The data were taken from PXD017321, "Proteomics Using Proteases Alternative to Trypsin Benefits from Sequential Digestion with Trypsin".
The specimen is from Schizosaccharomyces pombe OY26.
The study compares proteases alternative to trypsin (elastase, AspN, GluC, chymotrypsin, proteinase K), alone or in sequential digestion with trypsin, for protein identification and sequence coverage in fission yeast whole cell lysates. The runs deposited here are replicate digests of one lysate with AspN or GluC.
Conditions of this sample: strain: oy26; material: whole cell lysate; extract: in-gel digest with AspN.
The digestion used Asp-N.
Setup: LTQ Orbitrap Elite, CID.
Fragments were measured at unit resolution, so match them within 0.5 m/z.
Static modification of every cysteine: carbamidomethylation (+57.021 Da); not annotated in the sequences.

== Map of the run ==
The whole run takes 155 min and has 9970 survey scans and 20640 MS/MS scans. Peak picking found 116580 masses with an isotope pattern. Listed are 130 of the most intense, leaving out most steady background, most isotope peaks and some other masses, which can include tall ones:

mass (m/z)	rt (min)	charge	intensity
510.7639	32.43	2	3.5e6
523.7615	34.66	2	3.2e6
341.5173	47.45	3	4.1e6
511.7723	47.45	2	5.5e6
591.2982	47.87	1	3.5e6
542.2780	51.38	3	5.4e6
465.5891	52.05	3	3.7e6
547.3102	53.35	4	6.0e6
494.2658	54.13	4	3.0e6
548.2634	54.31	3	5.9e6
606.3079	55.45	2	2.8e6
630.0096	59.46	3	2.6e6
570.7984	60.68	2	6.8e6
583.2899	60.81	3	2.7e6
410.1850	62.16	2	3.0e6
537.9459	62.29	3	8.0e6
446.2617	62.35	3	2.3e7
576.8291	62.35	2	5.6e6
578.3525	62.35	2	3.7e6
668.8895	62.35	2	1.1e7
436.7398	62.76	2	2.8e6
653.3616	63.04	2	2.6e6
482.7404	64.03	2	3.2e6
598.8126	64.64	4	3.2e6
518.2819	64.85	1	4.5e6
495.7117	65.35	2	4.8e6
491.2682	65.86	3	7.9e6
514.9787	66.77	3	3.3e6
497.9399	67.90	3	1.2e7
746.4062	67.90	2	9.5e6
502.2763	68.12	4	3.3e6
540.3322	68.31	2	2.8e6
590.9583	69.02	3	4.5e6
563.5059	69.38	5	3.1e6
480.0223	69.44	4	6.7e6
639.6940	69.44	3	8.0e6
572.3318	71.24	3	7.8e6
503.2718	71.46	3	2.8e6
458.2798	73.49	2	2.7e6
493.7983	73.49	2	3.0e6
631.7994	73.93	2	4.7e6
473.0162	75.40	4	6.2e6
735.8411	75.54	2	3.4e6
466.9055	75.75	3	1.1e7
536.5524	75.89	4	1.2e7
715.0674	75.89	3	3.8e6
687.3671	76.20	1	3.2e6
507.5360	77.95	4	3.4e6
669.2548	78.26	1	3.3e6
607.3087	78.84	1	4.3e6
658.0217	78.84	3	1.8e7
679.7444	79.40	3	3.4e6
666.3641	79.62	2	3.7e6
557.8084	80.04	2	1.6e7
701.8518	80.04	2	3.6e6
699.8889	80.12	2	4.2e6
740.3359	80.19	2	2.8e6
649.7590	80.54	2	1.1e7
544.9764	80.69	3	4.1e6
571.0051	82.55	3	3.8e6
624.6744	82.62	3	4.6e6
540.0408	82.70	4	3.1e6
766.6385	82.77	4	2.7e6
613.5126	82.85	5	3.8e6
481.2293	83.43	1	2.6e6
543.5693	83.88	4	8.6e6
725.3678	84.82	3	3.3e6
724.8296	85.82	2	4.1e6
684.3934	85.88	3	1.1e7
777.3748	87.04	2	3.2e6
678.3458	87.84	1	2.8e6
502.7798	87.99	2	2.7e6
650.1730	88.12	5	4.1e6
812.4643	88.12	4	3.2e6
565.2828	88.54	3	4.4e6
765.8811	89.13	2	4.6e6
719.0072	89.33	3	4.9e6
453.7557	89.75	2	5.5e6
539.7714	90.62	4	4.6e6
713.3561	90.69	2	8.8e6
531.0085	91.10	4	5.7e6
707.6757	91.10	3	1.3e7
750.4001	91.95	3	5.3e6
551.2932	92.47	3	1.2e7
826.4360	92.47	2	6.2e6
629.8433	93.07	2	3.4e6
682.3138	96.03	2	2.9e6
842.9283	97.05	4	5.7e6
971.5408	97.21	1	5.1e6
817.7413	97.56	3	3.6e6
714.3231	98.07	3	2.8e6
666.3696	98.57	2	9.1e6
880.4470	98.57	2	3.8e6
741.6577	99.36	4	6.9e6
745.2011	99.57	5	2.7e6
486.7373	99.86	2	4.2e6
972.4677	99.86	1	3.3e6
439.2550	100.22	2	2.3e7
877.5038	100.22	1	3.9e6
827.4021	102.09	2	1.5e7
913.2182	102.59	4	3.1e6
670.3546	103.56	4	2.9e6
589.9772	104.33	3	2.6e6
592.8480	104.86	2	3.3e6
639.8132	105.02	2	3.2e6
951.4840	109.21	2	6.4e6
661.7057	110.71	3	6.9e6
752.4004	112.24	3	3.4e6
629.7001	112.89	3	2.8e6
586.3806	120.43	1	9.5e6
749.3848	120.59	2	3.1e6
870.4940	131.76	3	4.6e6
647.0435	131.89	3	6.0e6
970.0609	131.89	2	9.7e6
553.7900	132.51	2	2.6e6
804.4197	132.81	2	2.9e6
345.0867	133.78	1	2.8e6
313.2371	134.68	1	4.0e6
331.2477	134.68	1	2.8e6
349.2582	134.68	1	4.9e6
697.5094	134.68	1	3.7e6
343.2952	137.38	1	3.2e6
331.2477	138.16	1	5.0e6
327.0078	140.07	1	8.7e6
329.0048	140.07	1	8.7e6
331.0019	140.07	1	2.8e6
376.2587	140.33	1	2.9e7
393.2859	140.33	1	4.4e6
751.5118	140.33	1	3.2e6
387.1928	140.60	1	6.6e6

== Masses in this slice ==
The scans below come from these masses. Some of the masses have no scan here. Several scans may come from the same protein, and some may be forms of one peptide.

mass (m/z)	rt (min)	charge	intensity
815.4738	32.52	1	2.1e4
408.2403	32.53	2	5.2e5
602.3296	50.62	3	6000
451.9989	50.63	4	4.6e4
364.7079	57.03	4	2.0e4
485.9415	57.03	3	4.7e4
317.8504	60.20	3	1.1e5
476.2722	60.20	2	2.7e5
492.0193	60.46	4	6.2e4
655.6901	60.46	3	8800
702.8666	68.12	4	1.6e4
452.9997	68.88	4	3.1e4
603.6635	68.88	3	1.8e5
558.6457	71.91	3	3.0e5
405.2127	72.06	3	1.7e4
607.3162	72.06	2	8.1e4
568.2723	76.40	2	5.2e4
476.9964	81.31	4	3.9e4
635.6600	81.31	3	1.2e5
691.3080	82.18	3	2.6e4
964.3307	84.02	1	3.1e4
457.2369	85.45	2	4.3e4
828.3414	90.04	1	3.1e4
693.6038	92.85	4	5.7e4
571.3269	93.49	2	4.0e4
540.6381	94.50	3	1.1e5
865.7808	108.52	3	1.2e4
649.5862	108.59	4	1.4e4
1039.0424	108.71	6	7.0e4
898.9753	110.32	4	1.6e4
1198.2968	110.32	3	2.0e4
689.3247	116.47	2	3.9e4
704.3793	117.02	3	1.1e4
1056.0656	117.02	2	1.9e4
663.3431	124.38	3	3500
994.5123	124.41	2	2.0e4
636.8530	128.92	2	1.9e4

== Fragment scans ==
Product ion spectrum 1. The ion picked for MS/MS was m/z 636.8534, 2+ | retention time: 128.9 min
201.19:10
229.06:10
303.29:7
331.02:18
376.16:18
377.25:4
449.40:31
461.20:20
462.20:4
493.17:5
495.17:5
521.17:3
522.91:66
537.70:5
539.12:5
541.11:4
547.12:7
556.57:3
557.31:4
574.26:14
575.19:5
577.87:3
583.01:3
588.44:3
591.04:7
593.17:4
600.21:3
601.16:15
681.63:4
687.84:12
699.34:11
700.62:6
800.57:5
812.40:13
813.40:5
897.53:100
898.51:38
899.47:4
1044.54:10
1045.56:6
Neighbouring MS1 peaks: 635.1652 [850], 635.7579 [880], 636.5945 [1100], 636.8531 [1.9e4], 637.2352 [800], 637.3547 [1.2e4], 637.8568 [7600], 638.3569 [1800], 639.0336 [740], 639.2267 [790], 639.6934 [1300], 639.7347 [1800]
Matches:
  DLFPILLSAHF	very high
Peaks accounted for:
897.53  y8
522.91  y9^2
898.51  y8 13C
449.40  y8^2
461.20  y4
376.16  b3
574.26  y5
812.40  b7
699.34  b6
201.19  a2
229.06  b2
1044.54  y9
303.29  y2
1045.56  y9 13C
800.57  y7
813.40  b7 13C
575.19  y5 13C
899.47  b8
462.20  y4 13C
377.25  b3 13C

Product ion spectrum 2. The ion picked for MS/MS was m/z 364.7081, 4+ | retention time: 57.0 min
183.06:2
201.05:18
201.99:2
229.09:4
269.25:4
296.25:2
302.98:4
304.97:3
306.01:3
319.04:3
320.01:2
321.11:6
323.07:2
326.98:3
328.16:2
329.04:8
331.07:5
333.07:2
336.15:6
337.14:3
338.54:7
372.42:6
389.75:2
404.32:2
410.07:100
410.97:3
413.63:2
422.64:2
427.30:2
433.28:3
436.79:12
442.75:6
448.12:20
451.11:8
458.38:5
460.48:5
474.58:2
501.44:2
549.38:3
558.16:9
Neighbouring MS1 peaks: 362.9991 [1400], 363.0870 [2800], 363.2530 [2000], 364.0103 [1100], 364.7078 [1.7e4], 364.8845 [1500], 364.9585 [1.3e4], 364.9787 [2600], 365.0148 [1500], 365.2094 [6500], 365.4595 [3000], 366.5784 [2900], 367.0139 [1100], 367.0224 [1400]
Matches:
  DLIAKHHFYAKI	very high
Peaks accounted for:
410.07  y10^3
201.05  a2
558.16  y9^2
229.09  b2

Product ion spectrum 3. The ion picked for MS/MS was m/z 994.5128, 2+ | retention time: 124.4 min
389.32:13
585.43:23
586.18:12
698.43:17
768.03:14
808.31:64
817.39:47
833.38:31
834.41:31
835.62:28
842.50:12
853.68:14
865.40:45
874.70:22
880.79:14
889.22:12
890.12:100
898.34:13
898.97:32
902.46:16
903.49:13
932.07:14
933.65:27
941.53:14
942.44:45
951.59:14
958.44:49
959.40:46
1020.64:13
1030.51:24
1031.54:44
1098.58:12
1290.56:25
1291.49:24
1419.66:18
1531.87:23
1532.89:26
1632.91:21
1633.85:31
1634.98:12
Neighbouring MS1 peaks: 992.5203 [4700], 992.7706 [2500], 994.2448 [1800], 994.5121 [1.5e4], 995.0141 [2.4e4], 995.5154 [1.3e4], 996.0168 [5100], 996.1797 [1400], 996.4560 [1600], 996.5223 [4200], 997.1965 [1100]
Matches:
  DLVAWLGFQPYKITYSS	very high
Peaks accounted for:
958.44  y8
898.97  b15^2
1532.89  b13 13C
1290.56  y11 or b11
1030.51  b9
585.43  b5
1531.87  b13
1632.91  b14
698.43  b6 or y6
902.46  b8
941.53  y8-NH3
880.79  y15^2

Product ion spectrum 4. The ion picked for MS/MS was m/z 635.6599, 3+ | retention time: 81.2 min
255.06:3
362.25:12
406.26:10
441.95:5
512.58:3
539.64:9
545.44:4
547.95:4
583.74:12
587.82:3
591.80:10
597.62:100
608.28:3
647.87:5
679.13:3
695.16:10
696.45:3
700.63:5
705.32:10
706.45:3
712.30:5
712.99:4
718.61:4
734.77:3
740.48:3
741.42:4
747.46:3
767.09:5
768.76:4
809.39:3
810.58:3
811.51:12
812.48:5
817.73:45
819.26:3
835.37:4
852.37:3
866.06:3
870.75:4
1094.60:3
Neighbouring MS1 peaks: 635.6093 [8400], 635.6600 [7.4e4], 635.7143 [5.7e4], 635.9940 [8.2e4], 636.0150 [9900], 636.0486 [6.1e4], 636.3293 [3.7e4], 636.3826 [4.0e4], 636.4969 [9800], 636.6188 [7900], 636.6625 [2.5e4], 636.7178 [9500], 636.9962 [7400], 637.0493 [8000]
Matches:
  DRPIEESLLEFRNMR	very high
Peaks accounted for:
597.62  y14^3
817.73  y13^2
583.74  y9^2
362.25  y5^2
591.80  b10^2
705.32  y5-H2O
539.64  y8^2 or y13-H2O^3
647.87  y10^2
835.37  y6-NH3
706.45  y5-H2O 13C
255.06  b2-NH3
866.06  b14^2
852.37  y6
740.48  b6

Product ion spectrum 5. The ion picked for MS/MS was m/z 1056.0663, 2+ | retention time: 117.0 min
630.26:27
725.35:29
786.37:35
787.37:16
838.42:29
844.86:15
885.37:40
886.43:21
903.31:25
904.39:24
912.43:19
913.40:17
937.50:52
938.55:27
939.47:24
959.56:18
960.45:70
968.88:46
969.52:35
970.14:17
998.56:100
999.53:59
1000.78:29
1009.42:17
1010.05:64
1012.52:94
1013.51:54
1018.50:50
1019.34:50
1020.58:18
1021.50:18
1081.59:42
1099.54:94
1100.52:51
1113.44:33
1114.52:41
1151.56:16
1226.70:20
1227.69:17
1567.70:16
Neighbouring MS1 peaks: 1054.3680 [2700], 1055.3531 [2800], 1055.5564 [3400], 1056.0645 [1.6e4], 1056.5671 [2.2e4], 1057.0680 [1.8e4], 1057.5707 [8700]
Matches:
  DKETGVGVVLTPEQIEQLVG	high
Peaks accounted for:
998.56  b10 or y19^2
1099.54  b11
1012.52  y9
1013.51  y9 13C
1100.52  b11 13C
1018.50  b19^2
1081.59  b11-H2O
885.37  b9
786.37  y7 or b8
1113.44  y10
630.26  b6
886.43  b9 13C
1226.70  y11
912.43  b17^2
1227.69  y11 13C

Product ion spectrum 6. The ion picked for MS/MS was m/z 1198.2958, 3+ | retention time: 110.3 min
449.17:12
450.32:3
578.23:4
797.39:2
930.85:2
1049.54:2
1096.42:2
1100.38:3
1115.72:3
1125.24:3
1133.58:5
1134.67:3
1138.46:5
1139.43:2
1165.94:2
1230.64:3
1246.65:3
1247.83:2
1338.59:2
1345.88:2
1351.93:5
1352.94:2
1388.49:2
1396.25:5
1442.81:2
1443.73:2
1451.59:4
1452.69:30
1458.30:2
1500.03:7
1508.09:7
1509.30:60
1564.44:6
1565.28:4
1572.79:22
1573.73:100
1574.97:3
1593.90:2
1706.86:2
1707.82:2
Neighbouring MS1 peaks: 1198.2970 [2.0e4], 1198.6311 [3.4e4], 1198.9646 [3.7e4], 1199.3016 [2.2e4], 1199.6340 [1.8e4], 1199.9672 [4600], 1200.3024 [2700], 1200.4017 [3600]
Matches:
  DNPAALKEQELAAQLNPESEVVLKNSIIEPGIY	high
Peaks accounted for:
1573.73  y14
1572.79  b29^2
449.17  y4
1351.93  b25^2
1133.58  y10
578.23  y5
1230.64  b23^2
1246.65  y11
450.32  y4 13C
1134.67  y10 13C
1706.86  b16
1707.82  b16 13C
1247.83  y11 13C
1096.42  b10

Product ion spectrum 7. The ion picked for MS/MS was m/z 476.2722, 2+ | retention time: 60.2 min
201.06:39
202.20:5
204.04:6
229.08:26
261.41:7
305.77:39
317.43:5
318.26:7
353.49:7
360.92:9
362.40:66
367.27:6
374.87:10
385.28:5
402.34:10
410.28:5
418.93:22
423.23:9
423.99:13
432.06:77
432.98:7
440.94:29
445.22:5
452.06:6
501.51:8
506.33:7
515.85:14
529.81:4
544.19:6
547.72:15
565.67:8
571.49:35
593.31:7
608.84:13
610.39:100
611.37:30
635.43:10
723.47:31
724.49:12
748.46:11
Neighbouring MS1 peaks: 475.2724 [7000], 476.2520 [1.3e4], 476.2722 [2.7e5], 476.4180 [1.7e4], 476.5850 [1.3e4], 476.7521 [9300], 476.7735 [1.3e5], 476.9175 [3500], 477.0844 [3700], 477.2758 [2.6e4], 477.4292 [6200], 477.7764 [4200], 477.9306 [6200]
Matches:
  DLLHRINA	very high
Peaks accounted for:
610.39  y5
432.06  b7^2
362.40  y6^2
305.77  y5^2
201.06  a2
723.47  y6
611.37  y5 13C
229.08  b2
418.93  y7^2
724.49  y6 13C
748.46  b6
635.43  b5
374.87  b6^2
318.26  b5^2
593.31  y5-NH3
204.04  y2

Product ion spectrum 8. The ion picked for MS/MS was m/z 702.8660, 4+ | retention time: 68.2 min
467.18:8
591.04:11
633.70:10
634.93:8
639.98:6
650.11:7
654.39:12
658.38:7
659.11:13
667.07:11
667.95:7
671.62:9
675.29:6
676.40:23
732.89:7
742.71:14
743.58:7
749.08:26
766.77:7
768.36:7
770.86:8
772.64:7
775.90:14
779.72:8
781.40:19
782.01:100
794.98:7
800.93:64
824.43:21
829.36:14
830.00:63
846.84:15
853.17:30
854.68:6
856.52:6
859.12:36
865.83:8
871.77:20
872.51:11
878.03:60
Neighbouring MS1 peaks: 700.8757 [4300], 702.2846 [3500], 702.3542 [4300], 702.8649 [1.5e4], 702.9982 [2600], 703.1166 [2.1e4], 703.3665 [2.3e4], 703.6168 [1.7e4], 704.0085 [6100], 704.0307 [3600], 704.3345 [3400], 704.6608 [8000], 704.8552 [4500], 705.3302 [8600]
Matches:
  DTLKNKKLSSSLNKVIEETNVGSSGC	high
Peaks accounted for:
800.93  b22^3
781.40  y8
779.72  b14^2
467.18  y5
658.38  b12^2

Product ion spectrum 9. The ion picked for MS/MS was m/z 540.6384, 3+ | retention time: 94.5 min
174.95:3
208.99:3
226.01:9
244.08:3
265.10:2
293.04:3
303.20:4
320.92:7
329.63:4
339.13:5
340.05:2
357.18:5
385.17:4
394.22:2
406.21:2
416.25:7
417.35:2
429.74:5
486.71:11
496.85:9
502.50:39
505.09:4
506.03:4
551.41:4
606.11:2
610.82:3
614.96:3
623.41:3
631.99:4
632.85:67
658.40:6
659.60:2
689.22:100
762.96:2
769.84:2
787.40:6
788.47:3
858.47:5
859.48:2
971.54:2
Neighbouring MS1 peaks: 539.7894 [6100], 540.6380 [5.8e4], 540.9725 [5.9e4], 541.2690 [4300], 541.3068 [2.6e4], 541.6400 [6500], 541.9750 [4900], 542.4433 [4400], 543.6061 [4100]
Matches:
  DKLYELAEELIKR	very high
Peaks accounted for:
689.22  y11^2
632.85  y10^2
502.50  y12^3
486.71  y8^2
226.01  b2-H2O
416.25  y3
658.40  y5
787.40  y6
429.74  y7^2
339.13  b3-H2O
357.18  b3
858.47  y7
303.20  y2
788.47  y6 13C
244.08  b2
971.54  y8
659.60  y5 13C
394.22  y6^2
859.48  y7 13C

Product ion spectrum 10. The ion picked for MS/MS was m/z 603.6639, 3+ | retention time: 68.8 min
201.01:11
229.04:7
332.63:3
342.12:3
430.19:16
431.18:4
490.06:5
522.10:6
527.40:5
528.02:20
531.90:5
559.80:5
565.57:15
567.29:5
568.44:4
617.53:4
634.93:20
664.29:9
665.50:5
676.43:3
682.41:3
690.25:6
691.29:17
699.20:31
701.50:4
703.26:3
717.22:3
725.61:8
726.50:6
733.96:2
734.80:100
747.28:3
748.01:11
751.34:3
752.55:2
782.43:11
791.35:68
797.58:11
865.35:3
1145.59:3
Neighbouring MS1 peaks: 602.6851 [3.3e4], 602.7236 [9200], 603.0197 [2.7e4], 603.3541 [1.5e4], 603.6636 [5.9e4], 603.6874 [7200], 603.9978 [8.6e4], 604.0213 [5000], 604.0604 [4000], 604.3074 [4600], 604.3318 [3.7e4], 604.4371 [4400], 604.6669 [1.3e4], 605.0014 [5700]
Matches:
  DLIAYRVLNSPHPRTG	very high
Peaks accounted for:
734.80  y13^2
791.35  y14^2
699.20  y12^2
528.02  y14^3
430.19  y4
565.57  y15^3
782.43  y14-NH3^2 or y14-H2O^2
201.01  a2
664.29  y6
229.04  b2
567.29  y5
431.18  y4 13C
617.53  y11^2
332.63  y6^2
751.34  y7
342.12  b3
865.35  y8
1145.59  b10

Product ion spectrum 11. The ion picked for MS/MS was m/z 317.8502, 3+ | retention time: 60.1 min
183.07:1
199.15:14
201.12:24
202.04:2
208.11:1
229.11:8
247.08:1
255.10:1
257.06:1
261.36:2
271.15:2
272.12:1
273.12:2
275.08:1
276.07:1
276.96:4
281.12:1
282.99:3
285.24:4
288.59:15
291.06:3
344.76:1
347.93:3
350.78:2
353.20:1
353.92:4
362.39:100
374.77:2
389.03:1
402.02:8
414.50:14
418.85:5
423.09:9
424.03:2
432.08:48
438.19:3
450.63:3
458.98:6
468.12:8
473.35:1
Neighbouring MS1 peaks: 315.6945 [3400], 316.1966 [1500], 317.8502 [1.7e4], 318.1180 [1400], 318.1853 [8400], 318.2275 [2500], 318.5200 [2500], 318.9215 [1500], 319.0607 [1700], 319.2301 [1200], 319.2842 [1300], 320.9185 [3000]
Same neutral mass as scan 7, at another charge and at about the same time. Recurring here: that scan's b2, b7^2, y6^2 and y7^2.
Matches:
  DLLHRINA	very high
Peaks accounted for:
362.39  y6^2
432.08  b7^2
201.12  a2
423.09  b7-H2O^2 or b7-NH3^2
229.11  b2
418.85  y7^2

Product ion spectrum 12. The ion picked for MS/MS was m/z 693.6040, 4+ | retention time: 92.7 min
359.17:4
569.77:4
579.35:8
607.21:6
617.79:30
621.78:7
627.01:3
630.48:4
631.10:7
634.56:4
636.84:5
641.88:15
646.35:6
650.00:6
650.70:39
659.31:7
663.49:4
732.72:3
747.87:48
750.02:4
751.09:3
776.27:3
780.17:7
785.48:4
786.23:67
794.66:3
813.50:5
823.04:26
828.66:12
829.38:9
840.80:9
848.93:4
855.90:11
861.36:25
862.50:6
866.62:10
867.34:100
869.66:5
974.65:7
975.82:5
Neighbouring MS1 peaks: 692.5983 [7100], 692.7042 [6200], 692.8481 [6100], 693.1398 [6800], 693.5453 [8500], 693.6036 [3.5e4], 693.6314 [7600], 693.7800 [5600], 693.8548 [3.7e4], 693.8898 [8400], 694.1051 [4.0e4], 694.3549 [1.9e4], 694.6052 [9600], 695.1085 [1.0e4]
Matches:
  (+42.01)-MDQDYEELRAKFTKIGLNETTVK	high
Peaks accounted for:
786.23  y20^3
747.87  y19^3
861.36  y8
828.66  y21^3
862.50  y8 13C

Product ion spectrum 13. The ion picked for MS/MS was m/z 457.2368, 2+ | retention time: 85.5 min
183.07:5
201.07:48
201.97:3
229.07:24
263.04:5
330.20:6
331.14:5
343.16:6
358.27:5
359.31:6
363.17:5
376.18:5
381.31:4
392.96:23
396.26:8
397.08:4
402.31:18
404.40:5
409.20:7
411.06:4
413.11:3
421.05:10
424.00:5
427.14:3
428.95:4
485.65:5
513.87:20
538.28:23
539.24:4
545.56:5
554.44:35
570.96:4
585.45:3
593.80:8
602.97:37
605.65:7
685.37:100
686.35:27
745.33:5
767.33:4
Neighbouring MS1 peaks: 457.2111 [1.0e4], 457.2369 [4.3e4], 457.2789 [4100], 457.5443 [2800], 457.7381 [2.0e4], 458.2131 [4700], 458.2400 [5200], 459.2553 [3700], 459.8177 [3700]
Matches:
  DLFEYVK	very high
Peaks accounted for:
685.37  y5
201.07  a2
686.35  y5 13C
229.07  b2
538.28  y4
409.20  y3
343.16  y5^2
376.18  b3
358.27  b3-H2O
539.24  y4 13C
767.33  b6

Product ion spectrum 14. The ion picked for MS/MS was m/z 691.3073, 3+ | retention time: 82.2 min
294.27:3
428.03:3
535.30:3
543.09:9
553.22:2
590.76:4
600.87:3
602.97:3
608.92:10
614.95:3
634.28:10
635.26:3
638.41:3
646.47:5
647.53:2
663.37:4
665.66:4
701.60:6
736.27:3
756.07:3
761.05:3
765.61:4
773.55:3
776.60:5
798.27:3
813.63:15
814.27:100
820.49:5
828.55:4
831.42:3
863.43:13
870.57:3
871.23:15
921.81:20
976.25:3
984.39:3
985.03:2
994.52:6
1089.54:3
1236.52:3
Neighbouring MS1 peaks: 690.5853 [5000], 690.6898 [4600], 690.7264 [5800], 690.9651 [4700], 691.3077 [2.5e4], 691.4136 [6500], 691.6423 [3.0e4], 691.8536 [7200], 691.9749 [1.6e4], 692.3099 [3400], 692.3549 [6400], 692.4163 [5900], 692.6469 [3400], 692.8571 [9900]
Matches:
  DDTNPEAEEERYFESIK	high
Peaks accounted for:
814.27  y13^2
921.81  y15^2
871.23  y14^2
863.43  b14^2
543.09  b5 or y13^3
665.66  y10^2
765.61  y12^2
984.39  b9-NH3
600.87  y9^2

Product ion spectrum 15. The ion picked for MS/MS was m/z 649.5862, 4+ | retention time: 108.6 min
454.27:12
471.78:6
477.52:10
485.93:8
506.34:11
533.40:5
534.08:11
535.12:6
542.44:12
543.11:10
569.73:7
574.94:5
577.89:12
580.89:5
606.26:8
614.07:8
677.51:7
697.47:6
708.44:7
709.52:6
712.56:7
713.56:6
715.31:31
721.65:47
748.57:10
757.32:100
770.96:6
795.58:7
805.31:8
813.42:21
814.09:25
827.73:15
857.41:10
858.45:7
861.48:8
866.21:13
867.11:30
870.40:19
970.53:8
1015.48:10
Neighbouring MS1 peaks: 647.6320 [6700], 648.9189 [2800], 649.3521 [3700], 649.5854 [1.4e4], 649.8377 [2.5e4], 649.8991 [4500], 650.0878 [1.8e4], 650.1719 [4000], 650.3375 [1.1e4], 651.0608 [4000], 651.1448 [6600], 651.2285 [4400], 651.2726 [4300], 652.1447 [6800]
Matches:
  DKESNSPVLIAETRLFNNLFKC	very high
Peaks accounted for:
757.32  y12^2
721.65  y11^2
813.42  y13^2
870.40  y14^2
827.73  b15^2 or y21^3
577.89  b11^2
454.27  y3
542.44  b10^2
1015.48  b18^2
857.41  b8
606.26  y9^2
485.93  b9^2
970.53  b9
795.58  y6
770.96  b14^2
471.78  y7^2

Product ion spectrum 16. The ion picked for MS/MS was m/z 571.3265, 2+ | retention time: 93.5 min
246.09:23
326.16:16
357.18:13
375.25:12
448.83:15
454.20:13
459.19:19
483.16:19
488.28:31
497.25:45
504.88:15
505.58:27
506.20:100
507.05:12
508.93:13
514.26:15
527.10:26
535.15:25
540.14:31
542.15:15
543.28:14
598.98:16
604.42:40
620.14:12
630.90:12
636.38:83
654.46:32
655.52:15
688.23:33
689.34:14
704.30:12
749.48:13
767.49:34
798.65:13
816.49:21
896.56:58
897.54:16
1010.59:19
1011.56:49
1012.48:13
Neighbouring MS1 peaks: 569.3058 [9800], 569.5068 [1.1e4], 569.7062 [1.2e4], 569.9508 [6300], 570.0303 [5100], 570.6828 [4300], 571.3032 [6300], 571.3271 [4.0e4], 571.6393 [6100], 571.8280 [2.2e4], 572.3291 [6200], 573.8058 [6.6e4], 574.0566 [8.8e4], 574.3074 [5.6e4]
Matches:
  DPIKVTLENL	very high
Peaks accounted for:
636.38  b6-H2O
896.56  b8
767.49  b7
688.23  y6
654.46  b6
488.28  y4
246.09  y2
816.49  y7
1010.59  b9
897.54  b8 13C
326.16  b3
448.83  b8^2
655.52  b6 13C
689.34  y6 13C
357.18  y3-H2O
454.20  b4
749.48  b7-H2O
375.25  y3

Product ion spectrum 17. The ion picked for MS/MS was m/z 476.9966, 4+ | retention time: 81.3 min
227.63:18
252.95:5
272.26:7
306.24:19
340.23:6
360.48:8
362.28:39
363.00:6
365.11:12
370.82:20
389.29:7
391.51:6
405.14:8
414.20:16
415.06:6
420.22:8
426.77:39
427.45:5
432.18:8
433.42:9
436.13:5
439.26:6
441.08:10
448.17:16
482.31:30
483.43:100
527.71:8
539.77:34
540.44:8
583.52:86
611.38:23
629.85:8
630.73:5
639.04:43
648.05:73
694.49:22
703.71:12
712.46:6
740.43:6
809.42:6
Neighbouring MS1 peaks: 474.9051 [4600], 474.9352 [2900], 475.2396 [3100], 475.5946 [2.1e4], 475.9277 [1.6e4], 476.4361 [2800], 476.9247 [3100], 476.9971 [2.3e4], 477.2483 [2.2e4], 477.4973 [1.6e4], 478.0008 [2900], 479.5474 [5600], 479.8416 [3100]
Same neutral mass as scan 4, at another charge and at about the same time. The peaks in common include that scan's b6, y5^2, y9^2 and y10^2.
Matches:
  DRPIEESLLEFRNMR	very high
Peaks accounted for:
483.43  y7^2
583.52  y9^2
648.05  y10^2
639.04  y10-H2O^2
362.28  y5^2
426.77  y6^2
539.77  y8^2
482.31  b4
611.38  b5
370.82  b6^2
306.24  y2
414.20  b7^2
405.14  b7-H2O^2
527.71  b9^2
420.22  y3
360.48  y8^3
272.26  b2
740.43  b6
809.42  b7-H2O

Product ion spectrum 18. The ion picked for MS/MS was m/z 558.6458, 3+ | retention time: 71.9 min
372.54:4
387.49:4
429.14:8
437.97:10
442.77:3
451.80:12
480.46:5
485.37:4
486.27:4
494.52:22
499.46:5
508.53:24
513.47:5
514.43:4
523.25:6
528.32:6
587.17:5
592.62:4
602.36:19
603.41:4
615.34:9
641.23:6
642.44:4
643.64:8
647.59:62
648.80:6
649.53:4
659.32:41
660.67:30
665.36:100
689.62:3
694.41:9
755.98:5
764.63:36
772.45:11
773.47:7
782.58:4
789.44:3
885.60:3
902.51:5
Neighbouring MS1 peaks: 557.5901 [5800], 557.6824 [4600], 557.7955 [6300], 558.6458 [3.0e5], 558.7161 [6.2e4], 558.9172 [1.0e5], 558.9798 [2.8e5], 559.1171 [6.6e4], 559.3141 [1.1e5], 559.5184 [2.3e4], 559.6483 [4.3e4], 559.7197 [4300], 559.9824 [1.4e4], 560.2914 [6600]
Matches:
  DRKFLELLGPKTEQ	very high
Peaks accounted for:
659.32  y6
764.63  b13^2
508.53  b8^2
602.36  y5
451.80  b7^2
772.45  y7
773.47  y7 13C
902.51  b7
603.41  y5 13C
649.53  b11^2
789.44  b6

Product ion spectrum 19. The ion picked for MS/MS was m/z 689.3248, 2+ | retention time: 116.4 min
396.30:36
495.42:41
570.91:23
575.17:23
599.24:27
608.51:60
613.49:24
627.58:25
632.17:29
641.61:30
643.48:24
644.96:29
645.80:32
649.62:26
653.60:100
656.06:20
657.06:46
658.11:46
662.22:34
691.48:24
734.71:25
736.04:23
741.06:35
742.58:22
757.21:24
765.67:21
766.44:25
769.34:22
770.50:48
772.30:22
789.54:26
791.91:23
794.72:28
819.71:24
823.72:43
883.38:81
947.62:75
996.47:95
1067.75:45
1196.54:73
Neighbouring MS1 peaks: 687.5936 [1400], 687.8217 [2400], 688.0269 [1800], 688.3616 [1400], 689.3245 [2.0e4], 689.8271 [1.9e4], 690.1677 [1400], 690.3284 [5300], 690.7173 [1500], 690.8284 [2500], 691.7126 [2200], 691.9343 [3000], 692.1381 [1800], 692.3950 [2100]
Matches:
  DEGEPIEIIAEY	very high
Peaks accounted for:
996.47  b9
883.38  b8
947.62  y8
1196.54  b11
608.51  y5
770.50  b7
1067.75  b10
495.42  y4
641.61  b6
613.49  a6

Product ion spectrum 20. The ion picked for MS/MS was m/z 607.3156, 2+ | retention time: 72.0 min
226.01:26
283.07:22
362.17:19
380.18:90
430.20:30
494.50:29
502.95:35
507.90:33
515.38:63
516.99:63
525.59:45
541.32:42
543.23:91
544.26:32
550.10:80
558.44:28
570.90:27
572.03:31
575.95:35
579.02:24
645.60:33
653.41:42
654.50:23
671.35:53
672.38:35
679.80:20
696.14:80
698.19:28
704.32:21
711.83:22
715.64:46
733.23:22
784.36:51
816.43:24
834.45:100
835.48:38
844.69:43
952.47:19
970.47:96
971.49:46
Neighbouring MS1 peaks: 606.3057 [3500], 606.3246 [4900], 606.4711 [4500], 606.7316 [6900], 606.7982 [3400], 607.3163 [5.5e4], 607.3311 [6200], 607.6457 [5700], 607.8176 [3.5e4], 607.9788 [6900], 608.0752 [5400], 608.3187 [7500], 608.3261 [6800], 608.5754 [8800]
Matches:
  DKWKIYPTY	very high
Peaks accounted for:
834.45  b6
970.47  y7
543.23  y4
380.18  y3
671.35  b5
784.36  y6
971.49  y7 13C
653.41  b5-H2O
835.48  b6 13C
544.26  y4 13C
430.20  b3
226.01  b2-H2O
816.43  b6-H2O
654.50  b5-H2O 13C
283.07  y2
362.17  y3-H2O
952.47  y7-H2O

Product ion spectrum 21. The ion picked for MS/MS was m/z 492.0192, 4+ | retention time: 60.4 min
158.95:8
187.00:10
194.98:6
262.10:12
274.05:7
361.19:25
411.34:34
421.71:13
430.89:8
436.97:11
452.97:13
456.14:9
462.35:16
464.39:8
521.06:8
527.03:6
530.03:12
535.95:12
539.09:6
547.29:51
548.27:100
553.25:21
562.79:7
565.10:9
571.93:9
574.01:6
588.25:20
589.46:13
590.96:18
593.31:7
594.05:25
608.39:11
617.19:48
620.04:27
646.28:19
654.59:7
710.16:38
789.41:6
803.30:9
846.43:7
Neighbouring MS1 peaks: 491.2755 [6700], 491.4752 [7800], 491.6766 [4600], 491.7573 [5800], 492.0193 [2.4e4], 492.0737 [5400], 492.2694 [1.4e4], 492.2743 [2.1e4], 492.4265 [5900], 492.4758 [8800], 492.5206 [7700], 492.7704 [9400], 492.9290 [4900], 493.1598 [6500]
Matches:
  DASSSKKPKTFIQWVSR	very high
Peaks accounted for:
548.27  a6
547.29  y4
710.16  b13^2
361.19  y3
646.28  b12^2
535.95  y13^3 or b14^3
262.10  y2
187.00  b2
803.30  y13^2 or b14^2
430.89  b12^3
846.43  y14^2
274.05  b3
574.01  y9-H2O^2

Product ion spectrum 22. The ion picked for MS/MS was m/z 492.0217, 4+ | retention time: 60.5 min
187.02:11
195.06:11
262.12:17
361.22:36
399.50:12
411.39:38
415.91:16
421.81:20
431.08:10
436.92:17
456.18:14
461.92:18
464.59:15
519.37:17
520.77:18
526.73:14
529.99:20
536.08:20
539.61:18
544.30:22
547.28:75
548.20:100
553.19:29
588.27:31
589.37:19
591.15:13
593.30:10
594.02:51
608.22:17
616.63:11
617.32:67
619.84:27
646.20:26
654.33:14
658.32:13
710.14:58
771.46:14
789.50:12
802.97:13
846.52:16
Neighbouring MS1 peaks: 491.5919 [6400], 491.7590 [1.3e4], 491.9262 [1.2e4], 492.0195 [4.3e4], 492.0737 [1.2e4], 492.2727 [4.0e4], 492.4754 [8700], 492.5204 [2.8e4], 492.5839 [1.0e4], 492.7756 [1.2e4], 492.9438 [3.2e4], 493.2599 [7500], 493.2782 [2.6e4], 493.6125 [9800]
Same precursor as scan 21 and at about the same time. Shared peaks include that scan's b2, b12^2, b13^2, y2, y3, y4 and y14^2.
Matches:
  DASSSKKPKTFIQWVSR	very high
Peaks accounted for:
547.28  y4
617.32  y16^3
710.14  b13^2
594.02  y15^3
361.22  y3
646.20  b12^2
262.12  y2
846.52  y14^2
771.46  y6-NH3
658.32  y5-NH3
802.97  y13^2 or b14^2
187.02  b2

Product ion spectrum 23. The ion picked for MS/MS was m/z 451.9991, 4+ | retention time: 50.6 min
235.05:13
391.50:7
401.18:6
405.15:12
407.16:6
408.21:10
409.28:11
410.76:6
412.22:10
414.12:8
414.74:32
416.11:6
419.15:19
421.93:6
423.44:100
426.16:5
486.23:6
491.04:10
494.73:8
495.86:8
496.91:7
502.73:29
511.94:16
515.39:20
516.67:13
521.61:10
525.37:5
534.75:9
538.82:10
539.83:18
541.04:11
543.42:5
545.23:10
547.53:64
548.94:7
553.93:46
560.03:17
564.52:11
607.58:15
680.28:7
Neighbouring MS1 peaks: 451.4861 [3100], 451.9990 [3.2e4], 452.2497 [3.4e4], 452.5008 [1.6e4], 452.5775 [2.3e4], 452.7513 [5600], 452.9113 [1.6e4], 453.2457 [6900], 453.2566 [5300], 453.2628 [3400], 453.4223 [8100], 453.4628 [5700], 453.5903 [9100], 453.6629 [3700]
Matches:
  DGKYQPKEAILRMKQ	high
Peaks accounted for:
553.93  b14^3
607.58  y10^2
409.28  b7^2
545.23  y13^3 or y4-NH3
494.73  y8^2

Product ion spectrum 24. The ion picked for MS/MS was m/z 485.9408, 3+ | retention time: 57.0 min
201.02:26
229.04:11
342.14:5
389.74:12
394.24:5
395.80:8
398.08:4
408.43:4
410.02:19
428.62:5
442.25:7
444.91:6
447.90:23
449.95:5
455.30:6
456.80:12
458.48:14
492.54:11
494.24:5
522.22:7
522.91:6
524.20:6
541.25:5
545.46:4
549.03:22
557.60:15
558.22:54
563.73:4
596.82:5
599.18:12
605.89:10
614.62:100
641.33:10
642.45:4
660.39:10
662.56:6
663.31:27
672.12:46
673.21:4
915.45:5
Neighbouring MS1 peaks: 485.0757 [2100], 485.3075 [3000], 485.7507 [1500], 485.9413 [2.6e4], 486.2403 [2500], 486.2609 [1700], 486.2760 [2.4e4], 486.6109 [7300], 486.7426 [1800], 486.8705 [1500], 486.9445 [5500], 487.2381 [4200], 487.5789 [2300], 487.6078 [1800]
The same neutral mass as scan 2, at another charge and at about the same time. Recurring here: that scan's b2, y9^2 and y10^3.
Matches:
  DLIAKHHFYAKI	very high
Peaks accounted for:
614.62  y10^2
558.22  y9^2
663.31  b11^2
201.02  a2
447.90  y11^3
410.02  y10^3
458.48  y7^2
389.74  y6^2
599.18  b10^2
229.04  b2
641.33  y5
660.39  b6-H2O
522.22  y8^2
494.24  y4
342.14  b3
541.25  b5
915.45  y7
408.43  b7^2
642.45  y5 13C

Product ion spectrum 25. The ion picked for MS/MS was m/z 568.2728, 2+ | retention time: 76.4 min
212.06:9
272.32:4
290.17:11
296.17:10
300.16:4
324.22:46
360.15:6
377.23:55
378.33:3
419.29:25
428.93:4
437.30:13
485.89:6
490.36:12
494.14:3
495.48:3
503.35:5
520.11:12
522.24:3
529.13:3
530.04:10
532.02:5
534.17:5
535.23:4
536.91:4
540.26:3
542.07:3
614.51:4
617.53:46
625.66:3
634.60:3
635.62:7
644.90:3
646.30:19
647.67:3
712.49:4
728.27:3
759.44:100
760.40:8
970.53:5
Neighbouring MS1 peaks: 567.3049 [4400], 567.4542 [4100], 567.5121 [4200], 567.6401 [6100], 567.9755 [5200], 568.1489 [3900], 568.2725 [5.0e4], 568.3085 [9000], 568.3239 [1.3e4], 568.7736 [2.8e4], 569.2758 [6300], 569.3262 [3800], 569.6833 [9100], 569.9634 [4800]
Matches:
  DRSSAELPNF	very high
Peaks accounted for:
759.44  b7
377.23  y3
646.30  b6
490.36  y4
360.15  y3-NH3
970.53  b9
272.32  b2
378.33  y3 13C

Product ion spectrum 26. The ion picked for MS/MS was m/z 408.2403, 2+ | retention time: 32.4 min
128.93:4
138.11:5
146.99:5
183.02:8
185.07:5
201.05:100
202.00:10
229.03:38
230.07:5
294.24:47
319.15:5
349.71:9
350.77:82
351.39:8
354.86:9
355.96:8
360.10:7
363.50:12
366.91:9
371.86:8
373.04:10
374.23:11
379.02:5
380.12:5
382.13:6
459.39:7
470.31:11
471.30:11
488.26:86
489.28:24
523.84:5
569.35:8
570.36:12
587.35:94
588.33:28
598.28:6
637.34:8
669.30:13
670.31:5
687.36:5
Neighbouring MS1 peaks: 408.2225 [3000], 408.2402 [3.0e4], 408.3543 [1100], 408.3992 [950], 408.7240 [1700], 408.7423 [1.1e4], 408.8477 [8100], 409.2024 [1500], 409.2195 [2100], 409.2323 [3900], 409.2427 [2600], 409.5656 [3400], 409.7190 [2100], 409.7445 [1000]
Matches:
  DLVNRAK	very high
Peaks accounted for:
201.05  a2
587.35  y5
488.26  y4
350.77  y6^2
294.24  y5^2
229.03  b2
588.33  y5 13C
489.28  y4 13C
669.30  b6
570.36  y5-NH3 or a5
374.23  y3
569.35  y5-H2O
598.28  b5
670.31  b6 13C
146.99  y1

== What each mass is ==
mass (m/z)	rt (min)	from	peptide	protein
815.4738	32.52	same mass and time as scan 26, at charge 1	DLVNRAK	rps20
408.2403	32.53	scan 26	DLVNRAK	rps20
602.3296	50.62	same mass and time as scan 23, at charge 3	DGKYQPKEAILRMKQ	qrs1
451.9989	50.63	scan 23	DGKYQPKEAILRMKQ	qrs1
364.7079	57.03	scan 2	DLIAKHHFYAKI	rpn501
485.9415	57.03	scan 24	DLIAKHHFYAKI	rpn501
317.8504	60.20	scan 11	DLLHRINA	rpn501
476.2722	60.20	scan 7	DLLHRINA	rpn501
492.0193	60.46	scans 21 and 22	DASSSKKPKTFIQWVSR	qrs1
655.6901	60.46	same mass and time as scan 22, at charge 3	DASSSKKPKTFIQWVSR	qrs1
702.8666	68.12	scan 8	DTLKNKKLSSSLNKVIEETNVGSSGC	qrs1
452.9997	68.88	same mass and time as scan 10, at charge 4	DLIAYRVLNSPHPRTG	qrs1
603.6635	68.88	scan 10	DLIAYRVLNSPHPRTG	qrs1
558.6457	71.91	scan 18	DRKFLELLGPKTEQ	qrs1
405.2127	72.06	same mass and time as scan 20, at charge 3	DKWKIYPTY	qrs1
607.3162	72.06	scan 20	DKWKIYPTY	qrs1
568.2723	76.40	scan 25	DRSSAELPNF	SPBC21C3.14c
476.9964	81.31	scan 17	DRPIEESLLEFRNMR	qrs1
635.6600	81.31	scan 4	DRPIEESLLEFRNMR	qrs1
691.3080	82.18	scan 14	DDTNPEAEEERYFESIK	qrs1
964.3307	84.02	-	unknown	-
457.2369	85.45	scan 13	DLFEYVK	SPBC21C3.14c
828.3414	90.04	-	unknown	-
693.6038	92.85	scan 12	(+42.01)-MDQDYEELRAKFTKIGLNETTVK	qrs1
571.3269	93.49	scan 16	DPIKVTLENL	qrs1
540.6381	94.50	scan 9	DKLYELAEELIKR	qrs1
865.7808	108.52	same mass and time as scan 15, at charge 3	DKESNSPVLIAETRLFNNLFKC	qrs1
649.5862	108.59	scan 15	DKESNSPVLIAETRLFNNLFKC	qrs1
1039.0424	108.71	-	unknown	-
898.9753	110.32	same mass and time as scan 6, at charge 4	DNPAALKEQELAAQLNPESEVVLKNSIIEPGIY	qrs1
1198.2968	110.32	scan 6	DNPAALKEQELAAQLNPESEVVLKNSIIEPGIY	qrs1
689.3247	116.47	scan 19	DEGEPIEIIAEY	qrs1
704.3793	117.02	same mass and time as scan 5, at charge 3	DKETGVGVVLTPEQIEQLVG	qrs1
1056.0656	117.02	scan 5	DKETGVGVVLTPEQIEQLVG	qrs1
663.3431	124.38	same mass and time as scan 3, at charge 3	DLVAWLGFQPYKITYSS	qrs1
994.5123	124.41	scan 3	DLVAWLGFQPYKITYSS	qrs1
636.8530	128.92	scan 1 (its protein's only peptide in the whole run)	DLFPILLSAHF	SPCC1919.12c (rests on one peptide)

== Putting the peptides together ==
- Scans 2, 7, 11 and 24: 2 peptides of 26S proteasome regulatory subunit rpn501 (rpn501, P0CU17). These scans cover residues 273-280 and 377-388 of its 443 residues.
- Scans 3, 4, 5, 6, 8, 9, 10, 12, 14, 15, 16, 17, 18, 19, 20, 21, 22 and 23: 16 peptides of Probable glutamine--tRNA ligase (qrs1, Q9Y7Y8). These scans cover residues 1-49, 113-132, 176-189, 302-335, 339-351, 383-412, 423-447, 582-591 and 663-746 of its 811 residues.
- Scans 13 and 25: 2 peptides of Uncharacterized protein C21C3.14c (SPBC21C3.14c, Q9P7L0). These scans cover residues 396-402 and 526-535 of its 841 residues.